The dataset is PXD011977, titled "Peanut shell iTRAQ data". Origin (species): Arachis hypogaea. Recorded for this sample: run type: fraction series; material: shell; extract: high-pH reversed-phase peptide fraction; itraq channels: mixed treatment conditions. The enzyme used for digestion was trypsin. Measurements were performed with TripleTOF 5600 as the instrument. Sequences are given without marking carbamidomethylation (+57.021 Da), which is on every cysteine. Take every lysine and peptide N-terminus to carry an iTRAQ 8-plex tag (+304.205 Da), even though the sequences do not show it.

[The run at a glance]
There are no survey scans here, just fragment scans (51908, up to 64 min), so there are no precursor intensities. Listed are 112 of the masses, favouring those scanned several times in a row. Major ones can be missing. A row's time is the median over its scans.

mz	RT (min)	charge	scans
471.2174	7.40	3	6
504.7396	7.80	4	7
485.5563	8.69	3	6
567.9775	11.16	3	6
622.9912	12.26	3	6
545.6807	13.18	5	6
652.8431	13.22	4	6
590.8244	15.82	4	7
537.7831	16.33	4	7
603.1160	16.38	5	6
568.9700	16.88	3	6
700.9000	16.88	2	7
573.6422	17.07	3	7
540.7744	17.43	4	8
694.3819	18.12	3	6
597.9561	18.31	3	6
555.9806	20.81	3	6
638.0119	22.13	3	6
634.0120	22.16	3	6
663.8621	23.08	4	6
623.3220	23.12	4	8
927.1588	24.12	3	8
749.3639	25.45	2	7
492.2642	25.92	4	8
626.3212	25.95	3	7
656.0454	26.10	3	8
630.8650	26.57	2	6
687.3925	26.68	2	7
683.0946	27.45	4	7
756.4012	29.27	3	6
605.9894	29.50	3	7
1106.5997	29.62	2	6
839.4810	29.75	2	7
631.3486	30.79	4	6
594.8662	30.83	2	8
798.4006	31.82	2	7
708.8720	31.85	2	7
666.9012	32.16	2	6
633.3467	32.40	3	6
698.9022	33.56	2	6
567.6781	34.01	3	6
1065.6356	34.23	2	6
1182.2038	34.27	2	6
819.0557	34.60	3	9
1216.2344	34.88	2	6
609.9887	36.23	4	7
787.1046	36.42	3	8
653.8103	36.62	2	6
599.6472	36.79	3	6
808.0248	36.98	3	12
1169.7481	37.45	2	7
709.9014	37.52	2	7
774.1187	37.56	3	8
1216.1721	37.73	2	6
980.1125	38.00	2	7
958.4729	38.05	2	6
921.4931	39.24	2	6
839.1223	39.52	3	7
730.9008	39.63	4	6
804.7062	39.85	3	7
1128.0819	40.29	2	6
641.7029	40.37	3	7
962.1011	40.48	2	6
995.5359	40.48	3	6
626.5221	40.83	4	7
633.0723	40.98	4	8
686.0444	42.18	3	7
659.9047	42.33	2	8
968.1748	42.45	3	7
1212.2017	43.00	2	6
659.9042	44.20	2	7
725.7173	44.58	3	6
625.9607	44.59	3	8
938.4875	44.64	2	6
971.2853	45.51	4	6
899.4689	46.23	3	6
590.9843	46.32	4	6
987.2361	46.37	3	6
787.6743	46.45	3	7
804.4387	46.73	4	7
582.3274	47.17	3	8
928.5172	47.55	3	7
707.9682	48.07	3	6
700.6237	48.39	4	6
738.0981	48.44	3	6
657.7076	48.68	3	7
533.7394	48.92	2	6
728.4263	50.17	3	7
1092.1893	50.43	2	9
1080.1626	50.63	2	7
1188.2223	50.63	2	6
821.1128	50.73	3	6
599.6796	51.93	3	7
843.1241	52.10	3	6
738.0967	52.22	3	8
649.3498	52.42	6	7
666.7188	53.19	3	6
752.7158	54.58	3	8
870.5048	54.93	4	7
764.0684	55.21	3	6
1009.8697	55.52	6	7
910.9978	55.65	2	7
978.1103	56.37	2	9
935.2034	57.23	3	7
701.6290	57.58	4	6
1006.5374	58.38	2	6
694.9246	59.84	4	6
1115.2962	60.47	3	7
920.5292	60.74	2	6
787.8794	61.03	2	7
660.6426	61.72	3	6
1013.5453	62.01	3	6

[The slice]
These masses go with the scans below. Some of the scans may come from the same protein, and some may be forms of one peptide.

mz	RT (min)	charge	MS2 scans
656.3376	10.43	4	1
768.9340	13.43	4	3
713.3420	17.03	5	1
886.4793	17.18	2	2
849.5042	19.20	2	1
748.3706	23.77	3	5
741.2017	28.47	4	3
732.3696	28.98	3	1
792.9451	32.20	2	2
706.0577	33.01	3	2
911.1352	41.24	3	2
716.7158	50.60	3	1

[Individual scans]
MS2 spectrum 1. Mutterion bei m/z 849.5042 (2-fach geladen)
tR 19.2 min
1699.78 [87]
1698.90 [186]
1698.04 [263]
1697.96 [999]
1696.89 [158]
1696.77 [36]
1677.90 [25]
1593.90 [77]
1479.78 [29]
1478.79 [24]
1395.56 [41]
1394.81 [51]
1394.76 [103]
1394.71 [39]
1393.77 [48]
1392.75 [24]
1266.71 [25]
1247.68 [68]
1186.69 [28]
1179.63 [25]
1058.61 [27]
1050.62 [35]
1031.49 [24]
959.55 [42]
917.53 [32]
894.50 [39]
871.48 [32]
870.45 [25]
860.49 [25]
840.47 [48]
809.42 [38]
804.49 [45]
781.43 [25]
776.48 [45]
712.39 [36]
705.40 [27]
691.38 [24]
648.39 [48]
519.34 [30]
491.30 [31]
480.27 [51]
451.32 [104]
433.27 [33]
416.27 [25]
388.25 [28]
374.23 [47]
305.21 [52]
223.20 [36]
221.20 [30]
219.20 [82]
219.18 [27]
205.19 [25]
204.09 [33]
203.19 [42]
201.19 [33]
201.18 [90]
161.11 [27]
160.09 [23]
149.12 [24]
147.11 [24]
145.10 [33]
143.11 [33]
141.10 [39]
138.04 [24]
Assignments: 451.32 -> y1 +K | 781.43 -> y4 +SQD | 894.50 -> y5 +I | 1050.62 -> y7 +GV | 1179.63 -> y8 +E | 519.34 -> b2 +TL | 648.39 -> b3 +E | 705.40 -> b4 +G | 804.49 -> b5 +V | 1247.68 -> b9 | 776.48 -> a5
Match: TLEGVISQDK, probability 90%
Source protein: CAAX prenyl protease 1 homolog (Ahy_B02g057392, A0A445ABU6)

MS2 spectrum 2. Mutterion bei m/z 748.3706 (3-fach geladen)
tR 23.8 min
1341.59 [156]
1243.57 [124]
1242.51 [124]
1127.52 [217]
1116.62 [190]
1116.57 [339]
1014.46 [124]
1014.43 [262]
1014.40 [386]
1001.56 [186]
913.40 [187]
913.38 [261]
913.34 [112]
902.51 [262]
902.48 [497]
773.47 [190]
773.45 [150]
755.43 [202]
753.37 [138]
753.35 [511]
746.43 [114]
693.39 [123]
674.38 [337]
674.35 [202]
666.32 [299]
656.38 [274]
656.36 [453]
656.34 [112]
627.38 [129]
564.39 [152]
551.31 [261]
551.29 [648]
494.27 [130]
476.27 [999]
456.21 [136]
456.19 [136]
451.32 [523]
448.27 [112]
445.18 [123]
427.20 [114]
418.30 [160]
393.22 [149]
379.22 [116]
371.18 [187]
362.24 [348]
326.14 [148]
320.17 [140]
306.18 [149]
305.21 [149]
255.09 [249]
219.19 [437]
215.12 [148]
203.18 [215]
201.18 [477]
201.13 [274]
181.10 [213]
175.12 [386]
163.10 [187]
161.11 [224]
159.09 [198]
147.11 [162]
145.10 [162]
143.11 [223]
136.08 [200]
Assignments: 175.12 -> y1 +R | 393.22 -> y3 +FA | 494.27 -> y4 +T | 551.29 -> y5 +G | 666.32 -> y6 +D | 753.35 -> y7 +S | 913.38 -> y8 +C | 1014.43 -> y9 +T | 1127.52 -> y10 +L | 1341.59 -> y12 +VD | 362.24 -> b1 +G | 476.27 -> b2 +N | 674.38 -> b4 +PT | 773.45 -> b5 +V | 902.48 -> b6 +E | 1001.56 -> b7 +V | 1116.57 -> b8 +D | 656.36 -> b4-H2O | 755.43 -> b5-H2O
Match: GNPTVEVDLTCSDGTFAR, probability 99%
Source protein: phosphopyruvate hydratase (Ahy_B06g082926, A0A444YP26)

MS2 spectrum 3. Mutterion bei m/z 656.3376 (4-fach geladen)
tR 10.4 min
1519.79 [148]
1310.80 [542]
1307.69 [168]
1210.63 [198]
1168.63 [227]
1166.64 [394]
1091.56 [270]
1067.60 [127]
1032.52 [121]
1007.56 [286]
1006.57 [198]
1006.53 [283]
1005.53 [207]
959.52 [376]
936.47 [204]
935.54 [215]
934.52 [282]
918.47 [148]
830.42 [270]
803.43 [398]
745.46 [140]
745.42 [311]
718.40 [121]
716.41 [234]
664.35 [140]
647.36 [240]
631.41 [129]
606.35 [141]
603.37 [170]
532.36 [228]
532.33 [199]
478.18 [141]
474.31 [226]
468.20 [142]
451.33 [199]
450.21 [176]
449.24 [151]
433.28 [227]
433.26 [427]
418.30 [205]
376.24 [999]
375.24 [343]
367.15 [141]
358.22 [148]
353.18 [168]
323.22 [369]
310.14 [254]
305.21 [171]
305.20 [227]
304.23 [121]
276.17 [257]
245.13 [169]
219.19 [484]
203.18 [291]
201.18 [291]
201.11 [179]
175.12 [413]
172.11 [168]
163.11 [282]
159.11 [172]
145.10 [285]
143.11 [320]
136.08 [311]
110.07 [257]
Assignments: 175.12 -> y1 +R | 276.17 -> y2 +T | 375.24 -> y3 +V | 474.31 -> y4 +V | 716.41 -> y6 +NQ | 803.43 -> y7 +S | 1032.52 -> y10 +SAA | 631.41 -> b3 +QVV | 745.46 -> b4 +N | 1210.63 -> b8 | 1307.69 -> b9 +P | 1519.79 -> b11 +PD | 830.42 -> b13-H2O++ | 110.07 -> Imm-H | 305.21 -> tag ion
Match: QVVNVDHNPPDASAASNQVVTR, probability 99%
Source protein: K Homology domain-containing protein (Ahy_A02g008888, A0A445EFN7)

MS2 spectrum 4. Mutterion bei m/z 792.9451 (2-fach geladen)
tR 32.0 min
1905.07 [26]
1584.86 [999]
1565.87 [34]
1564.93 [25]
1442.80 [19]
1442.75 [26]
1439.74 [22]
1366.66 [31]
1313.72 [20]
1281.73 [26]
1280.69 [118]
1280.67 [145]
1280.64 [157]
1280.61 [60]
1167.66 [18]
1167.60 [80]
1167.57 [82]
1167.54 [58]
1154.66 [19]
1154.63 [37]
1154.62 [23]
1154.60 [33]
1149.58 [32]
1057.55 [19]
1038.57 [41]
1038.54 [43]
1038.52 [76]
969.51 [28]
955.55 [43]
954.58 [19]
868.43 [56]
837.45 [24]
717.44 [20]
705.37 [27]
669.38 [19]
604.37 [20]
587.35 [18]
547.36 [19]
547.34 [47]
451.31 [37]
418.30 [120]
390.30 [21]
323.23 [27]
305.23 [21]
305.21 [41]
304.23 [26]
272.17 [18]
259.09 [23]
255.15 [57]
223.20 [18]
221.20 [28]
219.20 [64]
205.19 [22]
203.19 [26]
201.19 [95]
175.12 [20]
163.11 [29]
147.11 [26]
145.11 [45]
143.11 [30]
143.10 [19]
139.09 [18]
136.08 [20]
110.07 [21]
Assignments: 175.12 -> y1 +R | 272.17 -> y2 +P | 705.37 -> y6 | 868.43 -> y7 +Y | 1038.54 -> y9 +GI | 1167.57 -> y10 +E | 418.30 -> b1 +L | 547.34 -> b2 +E | 604.37 -> b3 +G | 717.44 -> b4 +I | 1313.72 -> b9 | 1149.58 -> y10-H2O | 1167.66 -> b8-H2O | 390.30 -> a1 | 1584.86 -> precursor | 136.08 -> Imm-Y | 305.21 -> tag ion
Match: LEGIYTFGQPR, probability 99%
Source protein: RRM domain-containing protein (Ahy_B05g079566, A0A444ZAA2)

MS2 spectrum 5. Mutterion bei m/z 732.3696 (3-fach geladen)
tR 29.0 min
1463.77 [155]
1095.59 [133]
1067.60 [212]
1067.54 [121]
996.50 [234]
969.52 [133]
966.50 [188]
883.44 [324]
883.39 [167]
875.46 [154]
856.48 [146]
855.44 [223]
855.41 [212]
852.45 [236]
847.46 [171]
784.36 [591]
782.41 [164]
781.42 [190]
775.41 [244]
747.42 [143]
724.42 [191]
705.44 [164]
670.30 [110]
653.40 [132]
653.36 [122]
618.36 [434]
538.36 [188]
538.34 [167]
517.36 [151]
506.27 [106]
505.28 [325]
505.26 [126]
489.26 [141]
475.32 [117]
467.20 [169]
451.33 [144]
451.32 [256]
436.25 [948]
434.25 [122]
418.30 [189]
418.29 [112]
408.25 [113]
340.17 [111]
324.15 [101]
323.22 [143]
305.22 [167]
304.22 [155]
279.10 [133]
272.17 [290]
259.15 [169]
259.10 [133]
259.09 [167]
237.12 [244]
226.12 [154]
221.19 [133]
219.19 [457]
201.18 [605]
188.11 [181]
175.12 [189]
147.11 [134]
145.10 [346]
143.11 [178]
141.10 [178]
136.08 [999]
Assignments: 175.12 -> y1 +R | 505.28 -> y5 | 618.36 -> y6 +I | 781.42 -> y7 +Y | 852.45 -> y8 +A | 966.50 -> y9 +N | 436.25 -> b1 +M | 775.41 -> b5 | 408.25 -> a1 | 747.42 -> a5 | 340.17 -> internal PQGG | 136.08 -> Imm-Y
Match: MPQGGYGAYNAYISAATR, probability 90%
Source protein: RRM domain-containing protein (Ahy_B05g079566, A0A444ZAA2)

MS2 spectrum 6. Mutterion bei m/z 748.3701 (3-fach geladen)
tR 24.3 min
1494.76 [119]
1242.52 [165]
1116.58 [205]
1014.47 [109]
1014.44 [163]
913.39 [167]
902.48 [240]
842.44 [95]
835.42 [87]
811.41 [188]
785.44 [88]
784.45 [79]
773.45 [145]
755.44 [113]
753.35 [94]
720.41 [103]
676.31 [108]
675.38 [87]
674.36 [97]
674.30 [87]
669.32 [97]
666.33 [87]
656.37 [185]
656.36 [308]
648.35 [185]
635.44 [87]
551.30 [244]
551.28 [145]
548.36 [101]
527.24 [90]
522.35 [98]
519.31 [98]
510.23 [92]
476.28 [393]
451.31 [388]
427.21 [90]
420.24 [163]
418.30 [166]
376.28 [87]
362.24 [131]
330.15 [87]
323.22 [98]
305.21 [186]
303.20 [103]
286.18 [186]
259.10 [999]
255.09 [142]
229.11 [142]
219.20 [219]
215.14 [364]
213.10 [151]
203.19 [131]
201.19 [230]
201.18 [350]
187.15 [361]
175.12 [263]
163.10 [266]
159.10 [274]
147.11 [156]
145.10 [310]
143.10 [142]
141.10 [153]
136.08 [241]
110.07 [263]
The same precursor as scan 2. Shared peaks include that scan's b6, b8, y1, y5, y6, y7, y8 and y9.
Assignments: 175.12 -> y1 +R | 551.30 -> y5 | 666.33 -> y6 +D | 753.35 -> y7 +S | 913.39 -> y8 +C | 1014.44 -> y9 +T | 1242.52 -> y11 +DL | 362.24 -> b1 +G | 476.28 -> b2 +N | 773.45 -> b5 +PTV | 902.48 -> b6 +E | 1116.58 -> b8 +VD | 656.37 -> b4-H2O | 755.44 -> b5-H2O | 305.21 -> tag ion
Match: GNPTVEVDLTCSDGTFAR, probability 99%
Source protein: phosphopyruvate hydratase (Ahy_B06g082926, A0A444YP26)

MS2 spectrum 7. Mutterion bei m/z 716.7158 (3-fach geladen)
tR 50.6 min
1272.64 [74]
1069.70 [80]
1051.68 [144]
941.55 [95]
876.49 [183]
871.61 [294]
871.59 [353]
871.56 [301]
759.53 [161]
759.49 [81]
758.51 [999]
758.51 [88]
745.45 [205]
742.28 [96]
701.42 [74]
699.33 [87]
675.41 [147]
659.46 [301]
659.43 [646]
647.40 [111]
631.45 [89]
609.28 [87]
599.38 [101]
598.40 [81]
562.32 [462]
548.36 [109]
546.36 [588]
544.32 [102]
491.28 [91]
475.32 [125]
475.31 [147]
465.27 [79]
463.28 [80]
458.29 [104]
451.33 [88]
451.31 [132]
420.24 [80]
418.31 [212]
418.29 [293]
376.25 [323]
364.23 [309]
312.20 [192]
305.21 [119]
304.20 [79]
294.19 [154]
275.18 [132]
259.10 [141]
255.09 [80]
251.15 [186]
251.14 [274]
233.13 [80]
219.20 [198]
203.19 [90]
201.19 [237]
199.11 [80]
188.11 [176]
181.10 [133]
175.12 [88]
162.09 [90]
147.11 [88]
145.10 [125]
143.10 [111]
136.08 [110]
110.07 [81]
Assignments: 451.31 -> y1 +K | 745.45 -> y3 +FF | 876.49 -> y4 +M | 418.29 -> b1 +L | 701.42 -> b3 +PW | 1272.64 -> b8 | 305.21 -> tag ion
Match: LPWDDNNLMFFK, probability 65%
Source protein: RRM domain-containing protein (Ahy_B05g079566, A0A444ZAA2), if the peptide is right

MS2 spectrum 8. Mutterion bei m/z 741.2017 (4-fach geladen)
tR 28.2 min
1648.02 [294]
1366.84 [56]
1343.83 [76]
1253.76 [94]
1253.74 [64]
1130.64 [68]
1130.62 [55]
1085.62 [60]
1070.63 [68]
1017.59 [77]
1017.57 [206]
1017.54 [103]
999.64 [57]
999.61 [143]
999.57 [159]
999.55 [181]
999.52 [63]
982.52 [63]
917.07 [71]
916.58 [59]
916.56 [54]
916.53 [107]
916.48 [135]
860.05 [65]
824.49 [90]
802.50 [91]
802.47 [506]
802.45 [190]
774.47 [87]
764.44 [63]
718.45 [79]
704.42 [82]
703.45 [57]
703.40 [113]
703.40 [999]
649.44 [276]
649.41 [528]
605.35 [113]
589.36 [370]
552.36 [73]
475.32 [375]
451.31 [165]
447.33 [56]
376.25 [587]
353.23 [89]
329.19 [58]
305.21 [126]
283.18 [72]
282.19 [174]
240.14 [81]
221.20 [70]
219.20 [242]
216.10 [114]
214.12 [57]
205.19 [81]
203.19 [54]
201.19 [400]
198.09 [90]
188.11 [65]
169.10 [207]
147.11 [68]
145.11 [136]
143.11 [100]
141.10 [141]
Assignments: 451.31 -> y1 +K | 552.36 -> y2 +T | 649.41 -> y3 +P | 764.44 -> y4 +D | 1253.76 -> y6 +GK | 1366.84 -> y7 +I | 1648.02 -> y10 +PAL | 860.05 -> y11++ +A | 916.58 -> y12++ +I | 376.25 -> b1 +A | 475.32 -> b2 +V | 589.36 -> b3 +N | 703.40 -> b4 +N | 802.47 -> b5 +V | 916.53 -> b6 +N | 1017.57 -> b7 +T | 1130.64 -> b8 +I | 999.55 -> b7-H2O | 447.33 -> a2 | 774.47 -> a5 | 216.10 -> internal NT | 605.35 -> internal GKD | 305.21 -> tag ion
Match: AVNNVNTIIAPALIGKDPTK, probability 99%
Source protein: phosphopyruvate hydratase (Ahy_B06g082926, A0A444YP26)

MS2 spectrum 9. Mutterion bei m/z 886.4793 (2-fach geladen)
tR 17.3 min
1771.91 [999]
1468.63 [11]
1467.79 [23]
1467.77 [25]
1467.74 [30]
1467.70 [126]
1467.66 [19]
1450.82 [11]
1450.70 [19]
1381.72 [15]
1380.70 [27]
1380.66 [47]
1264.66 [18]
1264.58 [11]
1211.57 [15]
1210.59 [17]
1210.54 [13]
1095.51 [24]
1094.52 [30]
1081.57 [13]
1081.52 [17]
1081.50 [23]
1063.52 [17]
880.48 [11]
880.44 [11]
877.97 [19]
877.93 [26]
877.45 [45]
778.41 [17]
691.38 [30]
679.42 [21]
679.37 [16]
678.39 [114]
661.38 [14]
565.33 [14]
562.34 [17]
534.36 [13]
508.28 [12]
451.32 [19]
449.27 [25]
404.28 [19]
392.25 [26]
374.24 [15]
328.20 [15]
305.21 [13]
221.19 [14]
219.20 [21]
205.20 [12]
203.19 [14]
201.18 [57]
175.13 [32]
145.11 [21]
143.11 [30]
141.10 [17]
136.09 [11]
Assignments: 508.28 -> y4 | 678.39 -> y6 +LG | 880.44 -> y8 +SD | 1081.52 -> y10 +SN | 1210.59 -> y11 +E | 1380.66 -> y13 +GL | 392.25 -> b1 +S | 449.27 -> b2 +G | 562.34 -> b3 +L | 691.38 -> b4 +E | 778.41 -> b5 +S | 1094.52 -> b8 +NSD | 1264.66 -> b10 +LG | 328.20 -> y3-NH3 | 661.38 -> y6-NH3 | 1063.52 -> y10-H2O | 1467.70 -> b12-NH3 | 534.36 -> a3 | 877.45 -> precursor-H2O++ | 877.93 -> precursor-NH3++ | 1771.91 -> precursor | 305.21 -> tag ion
Match: SGLESNSDLGYGIR, probability 99%
Source protein: Protein KAKU4 (Ahy_B08g089639, A0A444XYE4)

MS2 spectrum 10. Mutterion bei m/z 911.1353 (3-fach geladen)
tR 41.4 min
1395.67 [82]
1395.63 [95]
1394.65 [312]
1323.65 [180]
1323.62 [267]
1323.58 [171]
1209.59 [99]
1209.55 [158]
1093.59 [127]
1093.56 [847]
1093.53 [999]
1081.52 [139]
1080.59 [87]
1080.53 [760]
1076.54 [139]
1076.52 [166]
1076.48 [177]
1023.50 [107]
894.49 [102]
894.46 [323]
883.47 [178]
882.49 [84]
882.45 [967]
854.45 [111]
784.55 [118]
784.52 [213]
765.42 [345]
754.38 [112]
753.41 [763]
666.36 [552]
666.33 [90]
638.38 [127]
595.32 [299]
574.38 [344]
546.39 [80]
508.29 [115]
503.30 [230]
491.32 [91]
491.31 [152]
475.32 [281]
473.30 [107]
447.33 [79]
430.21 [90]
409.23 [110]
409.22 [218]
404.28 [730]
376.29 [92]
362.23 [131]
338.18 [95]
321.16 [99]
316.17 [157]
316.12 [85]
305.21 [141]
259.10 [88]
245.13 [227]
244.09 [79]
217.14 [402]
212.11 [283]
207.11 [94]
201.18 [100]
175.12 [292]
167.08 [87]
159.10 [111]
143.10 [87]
Assignments: 175.12 -> y1 +R | 503.30 -> y5 | 1076.52 -> y10 | 362.23 -> b1 +G | 475.32 -> b2 +L | 574.38 -> b3 +V | 784.52 -> b5 +PL | 447.33 -> a2 | 546.39 -> a3 | 305.21 -> tag ion
Match: GLVPLPGSNNESWCQGLDGLASR, probability 90%
Source protein: Fructose-bisphosphate aldolase (Ahy_B09g099913, A0A444XV97)

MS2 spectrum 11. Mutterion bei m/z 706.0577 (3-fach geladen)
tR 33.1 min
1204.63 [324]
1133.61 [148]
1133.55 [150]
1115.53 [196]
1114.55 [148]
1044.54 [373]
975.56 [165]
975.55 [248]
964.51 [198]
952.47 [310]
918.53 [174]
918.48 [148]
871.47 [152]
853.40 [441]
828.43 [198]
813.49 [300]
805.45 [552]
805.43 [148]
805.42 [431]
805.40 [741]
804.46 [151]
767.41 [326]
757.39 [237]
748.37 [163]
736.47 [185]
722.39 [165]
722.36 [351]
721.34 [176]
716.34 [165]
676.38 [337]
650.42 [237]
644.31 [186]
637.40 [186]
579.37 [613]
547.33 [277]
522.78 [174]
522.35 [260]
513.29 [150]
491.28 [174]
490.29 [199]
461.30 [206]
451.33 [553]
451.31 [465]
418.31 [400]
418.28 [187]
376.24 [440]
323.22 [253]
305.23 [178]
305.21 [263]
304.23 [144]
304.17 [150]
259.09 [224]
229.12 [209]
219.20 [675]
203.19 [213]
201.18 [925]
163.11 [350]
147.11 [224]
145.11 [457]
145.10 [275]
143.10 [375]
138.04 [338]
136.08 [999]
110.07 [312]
Assignments: 522.35 -> y2 +AK | 579.37 -> y3 +G | 650.42 -> y4 +A | 813.49 -> y5 +Y | 547.33 -> b2 +IE | 676.38 -> b3 +E | 805.42 -> b4 +E | 975.55 -> b6 +LG | 1133.61 -> b8 +SA | 1204.63 -> b9 +A | 1044.54 -> b7-H2O | 136.08 -> Imm-Y | 305.21 -> tag ion
Match: IEEELGSAAVYAGAK, probability 99%
Source protein: a variant or close relative of phosphopyruvate hydratase (Ahy_B06g082926, A0A444YP26)

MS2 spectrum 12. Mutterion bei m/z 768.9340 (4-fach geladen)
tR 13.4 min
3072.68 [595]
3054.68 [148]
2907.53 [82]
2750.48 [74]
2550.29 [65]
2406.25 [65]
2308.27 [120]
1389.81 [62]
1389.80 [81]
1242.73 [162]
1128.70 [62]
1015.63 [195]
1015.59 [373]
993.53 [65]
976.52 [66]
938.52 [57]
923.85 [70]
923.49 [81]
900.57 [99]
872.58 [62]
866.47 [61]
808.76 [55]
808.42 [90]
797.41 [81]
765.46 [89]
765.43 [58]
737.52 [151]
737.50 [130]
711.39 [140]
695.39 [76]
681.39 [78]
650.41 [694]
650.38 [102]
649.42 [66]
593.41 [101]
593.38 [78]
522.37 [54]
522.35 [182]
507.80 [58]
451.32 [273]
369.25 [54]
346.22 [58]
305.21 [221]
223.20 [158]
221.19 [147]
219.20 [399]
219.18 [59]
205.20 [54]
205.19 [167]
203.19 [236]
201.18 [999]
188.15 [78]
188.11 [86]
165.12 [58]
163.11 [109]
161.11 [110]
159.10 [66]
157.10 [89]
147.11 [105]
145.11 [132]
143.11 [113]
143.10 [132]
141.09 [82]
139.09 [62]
Assignments: 451.32 -> y1 +K | 522.35 -> y2 +A | 650.41 -> y4 +GA | 765.43 -> y5 +N(deam) | 993.53 -> y7 +NN | 737.52 -> b1 +K | 900.57 -> b2 +Y | 1015.59 -> b3 +D | 1128.70 -> b4 +L | 1242.73 -> b5 +N | 1389.80 -> b6 +F | 2308.27 -> b11 | 2406.25 -> b12-NH3 | 872.58 -> a2 | 305.21 -> tag ion
Match: KYDLNFKEENNN(deam)GAAK, probability 98%
Source protein: phosphopyruvate hydratase (Ahy_B06g082926, A0A444YP26)

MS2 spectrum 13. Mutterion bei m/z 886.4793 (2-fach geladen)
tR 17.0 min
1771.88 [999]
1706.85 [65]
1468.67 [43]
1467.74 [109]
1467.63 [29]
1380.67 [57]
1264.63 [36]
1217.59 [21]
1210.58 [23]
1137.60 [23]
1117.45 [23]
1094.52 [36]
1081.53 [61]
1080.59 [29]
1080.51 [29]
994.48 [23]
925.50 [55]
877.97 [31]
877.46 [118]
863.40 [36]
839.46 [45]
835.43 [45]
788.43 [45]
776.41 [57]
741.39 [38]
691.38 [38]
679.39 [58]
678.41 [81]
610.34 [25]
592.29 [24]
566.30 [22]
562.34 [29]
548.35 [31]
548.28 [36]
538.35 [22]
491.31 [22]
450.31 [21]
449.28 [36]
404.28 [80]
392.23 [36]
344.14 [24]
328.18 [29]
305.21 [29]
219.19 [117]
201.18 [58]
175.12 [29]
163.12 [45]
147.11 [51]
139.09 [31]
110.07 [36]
Same precursor as scan 9 and at about the same time. Shared peaks include scan 9's b3, b8, b10, y10, y11 and y13.
Assignments: 994.48 -> y9 | 1081.53 -> y10 +S | 1210.58 -> y11 +E | 1380.67 -> y13 +GL | 562.34 -> b3 +SGL | 1094.52 -> b8 | 1264.63 -> b10 +LG | 548.28 -> y5-NH3 | 776.41 -> y7-NH3 | 877.46 -> precursor-H2O++ | 305.21 -> tag ion
Match: SGLESNSDLGYGIR, probability 90%
Source protein: Protein KAKU4 (Ahy_B08g089639, A0A444XYE4)

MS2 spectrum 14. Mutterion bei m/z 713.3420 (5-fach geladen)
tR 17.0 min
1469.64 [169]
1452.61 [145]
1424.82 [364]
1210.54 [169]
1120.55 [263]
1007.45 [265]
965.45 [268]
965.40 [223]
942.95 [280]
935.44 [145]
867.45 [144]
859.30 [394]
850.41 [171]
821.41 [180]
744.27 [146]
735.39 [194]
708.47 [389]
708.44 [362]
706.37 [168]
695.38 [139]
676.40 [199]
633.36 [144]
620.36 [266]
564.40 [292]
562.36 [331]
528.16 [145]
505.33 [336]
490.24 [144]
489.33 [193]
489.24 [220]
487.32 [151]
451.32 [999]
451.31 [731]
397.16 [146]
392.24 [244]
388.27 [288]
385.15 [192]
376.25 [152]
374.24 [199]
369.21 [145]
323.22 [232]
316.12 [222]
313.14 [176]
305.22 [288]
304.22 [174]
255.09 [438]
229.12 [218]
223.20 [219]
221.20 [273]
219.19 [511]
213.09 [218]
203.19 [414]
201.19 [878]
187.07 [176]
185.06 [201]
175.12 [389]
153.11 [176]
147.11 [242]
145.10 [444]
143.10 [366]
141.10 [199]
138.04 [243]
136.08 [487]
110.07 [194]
Assignments: 451.32 -> y1 +K | 564.40 -> y2 +L | 708.47 -> y4 +GS | 392.24 -> b1 +S | 505.33 -> b2 +I | 620.36 -> b3 +D | 735.39 -> b4 +D | 850.41 -> b5 +D | 965.45 -> b6 +D | 1452.61 -> b10 | 942.95 -> b11++ +K | 487.32 -> b2-H2O | 676.40 -> internal NEK | 305.22 -> tag ion
Match: SIDDDDEDNEKPTNGEEDDLGSLK, probability 90%
Source protein: Formamidopyrimidine-DNA glycosylase catalytic domain-containing protein (Ahy_A07g037403, A0A445CIM6)

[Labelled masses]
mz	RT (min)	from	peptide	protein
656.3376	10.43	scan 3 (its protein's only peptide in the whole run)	QVVNVDHNPPDASAASNQVVTR	K Homology domain-containing protein (A0A445EFN7) (rests on one peptide)
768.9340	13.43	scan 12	KYDLNFKEENNN(deam)GAAK	phosphopyruvate hydratase (A0A444YP26)
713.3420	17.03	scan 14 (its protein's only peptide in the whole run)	SIDDDDEDNEKPTNGEEDDLGSLK	Formamidopyrimidine-DNA glycosylase catalytic domain-containing protein (A0A445CIM6) (rests on one peptide)
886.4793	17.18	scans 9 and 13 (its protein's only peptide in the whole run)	SGLESNSDLGYGIR	Protein KAKU4 (A0A444XYE4) (rests on one peptide)
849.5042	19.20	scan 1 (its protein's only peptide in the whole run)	TLEGVISQDK	CAAX prenyl protease 1 homolog (A0A445ABU6) (rests on one peptide)
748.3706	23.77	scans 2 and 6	GNPTVEVDLTCSDGTFAR	phosphopyruvate hydratase (A0A444YP26)
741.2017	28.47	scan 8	AVNNVNTIIAPALIGKDPTK	phosphopyruvate hydratase (A0A444YP26)
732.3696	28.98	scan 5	MPQGGYGAYNAYISAATR	RRM domain-containing protein (A0A444ZAA2)
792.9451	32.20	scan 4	LEGIYTFGQPR	RRM domain-containing protein (A0A444ZAA2)
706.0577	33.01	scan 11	IEEELGSAAVYAGAK	a variant or close relative of phosphopyruvate hydratase (A0A444YP26)
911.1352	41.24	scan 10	GLVPLPGSNNESWCQGLDGLASR	Fructose-bisphosphate aldolase (A0A444XV97)
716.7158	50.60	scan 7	LPWDDNNLMFFK (uncertain)	RRM domain-containing protein (A0A444ZAA2), if the peptide is right

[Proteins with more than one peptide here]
- Scans 2, 6, 8, 11 and 12: 4 peptides of phosphopyruvate hydratase (Ahy_B06g082926, A0A444YP26) or of its close relatives.
- Scans 4 and 5: 2 peptides of RRM domain-containing protein (Ahy_B05g079566, A0A444ZAA2). These scans cover residues 262-272 and 620-637 of its 800 residues. Scan 7 may belong here too.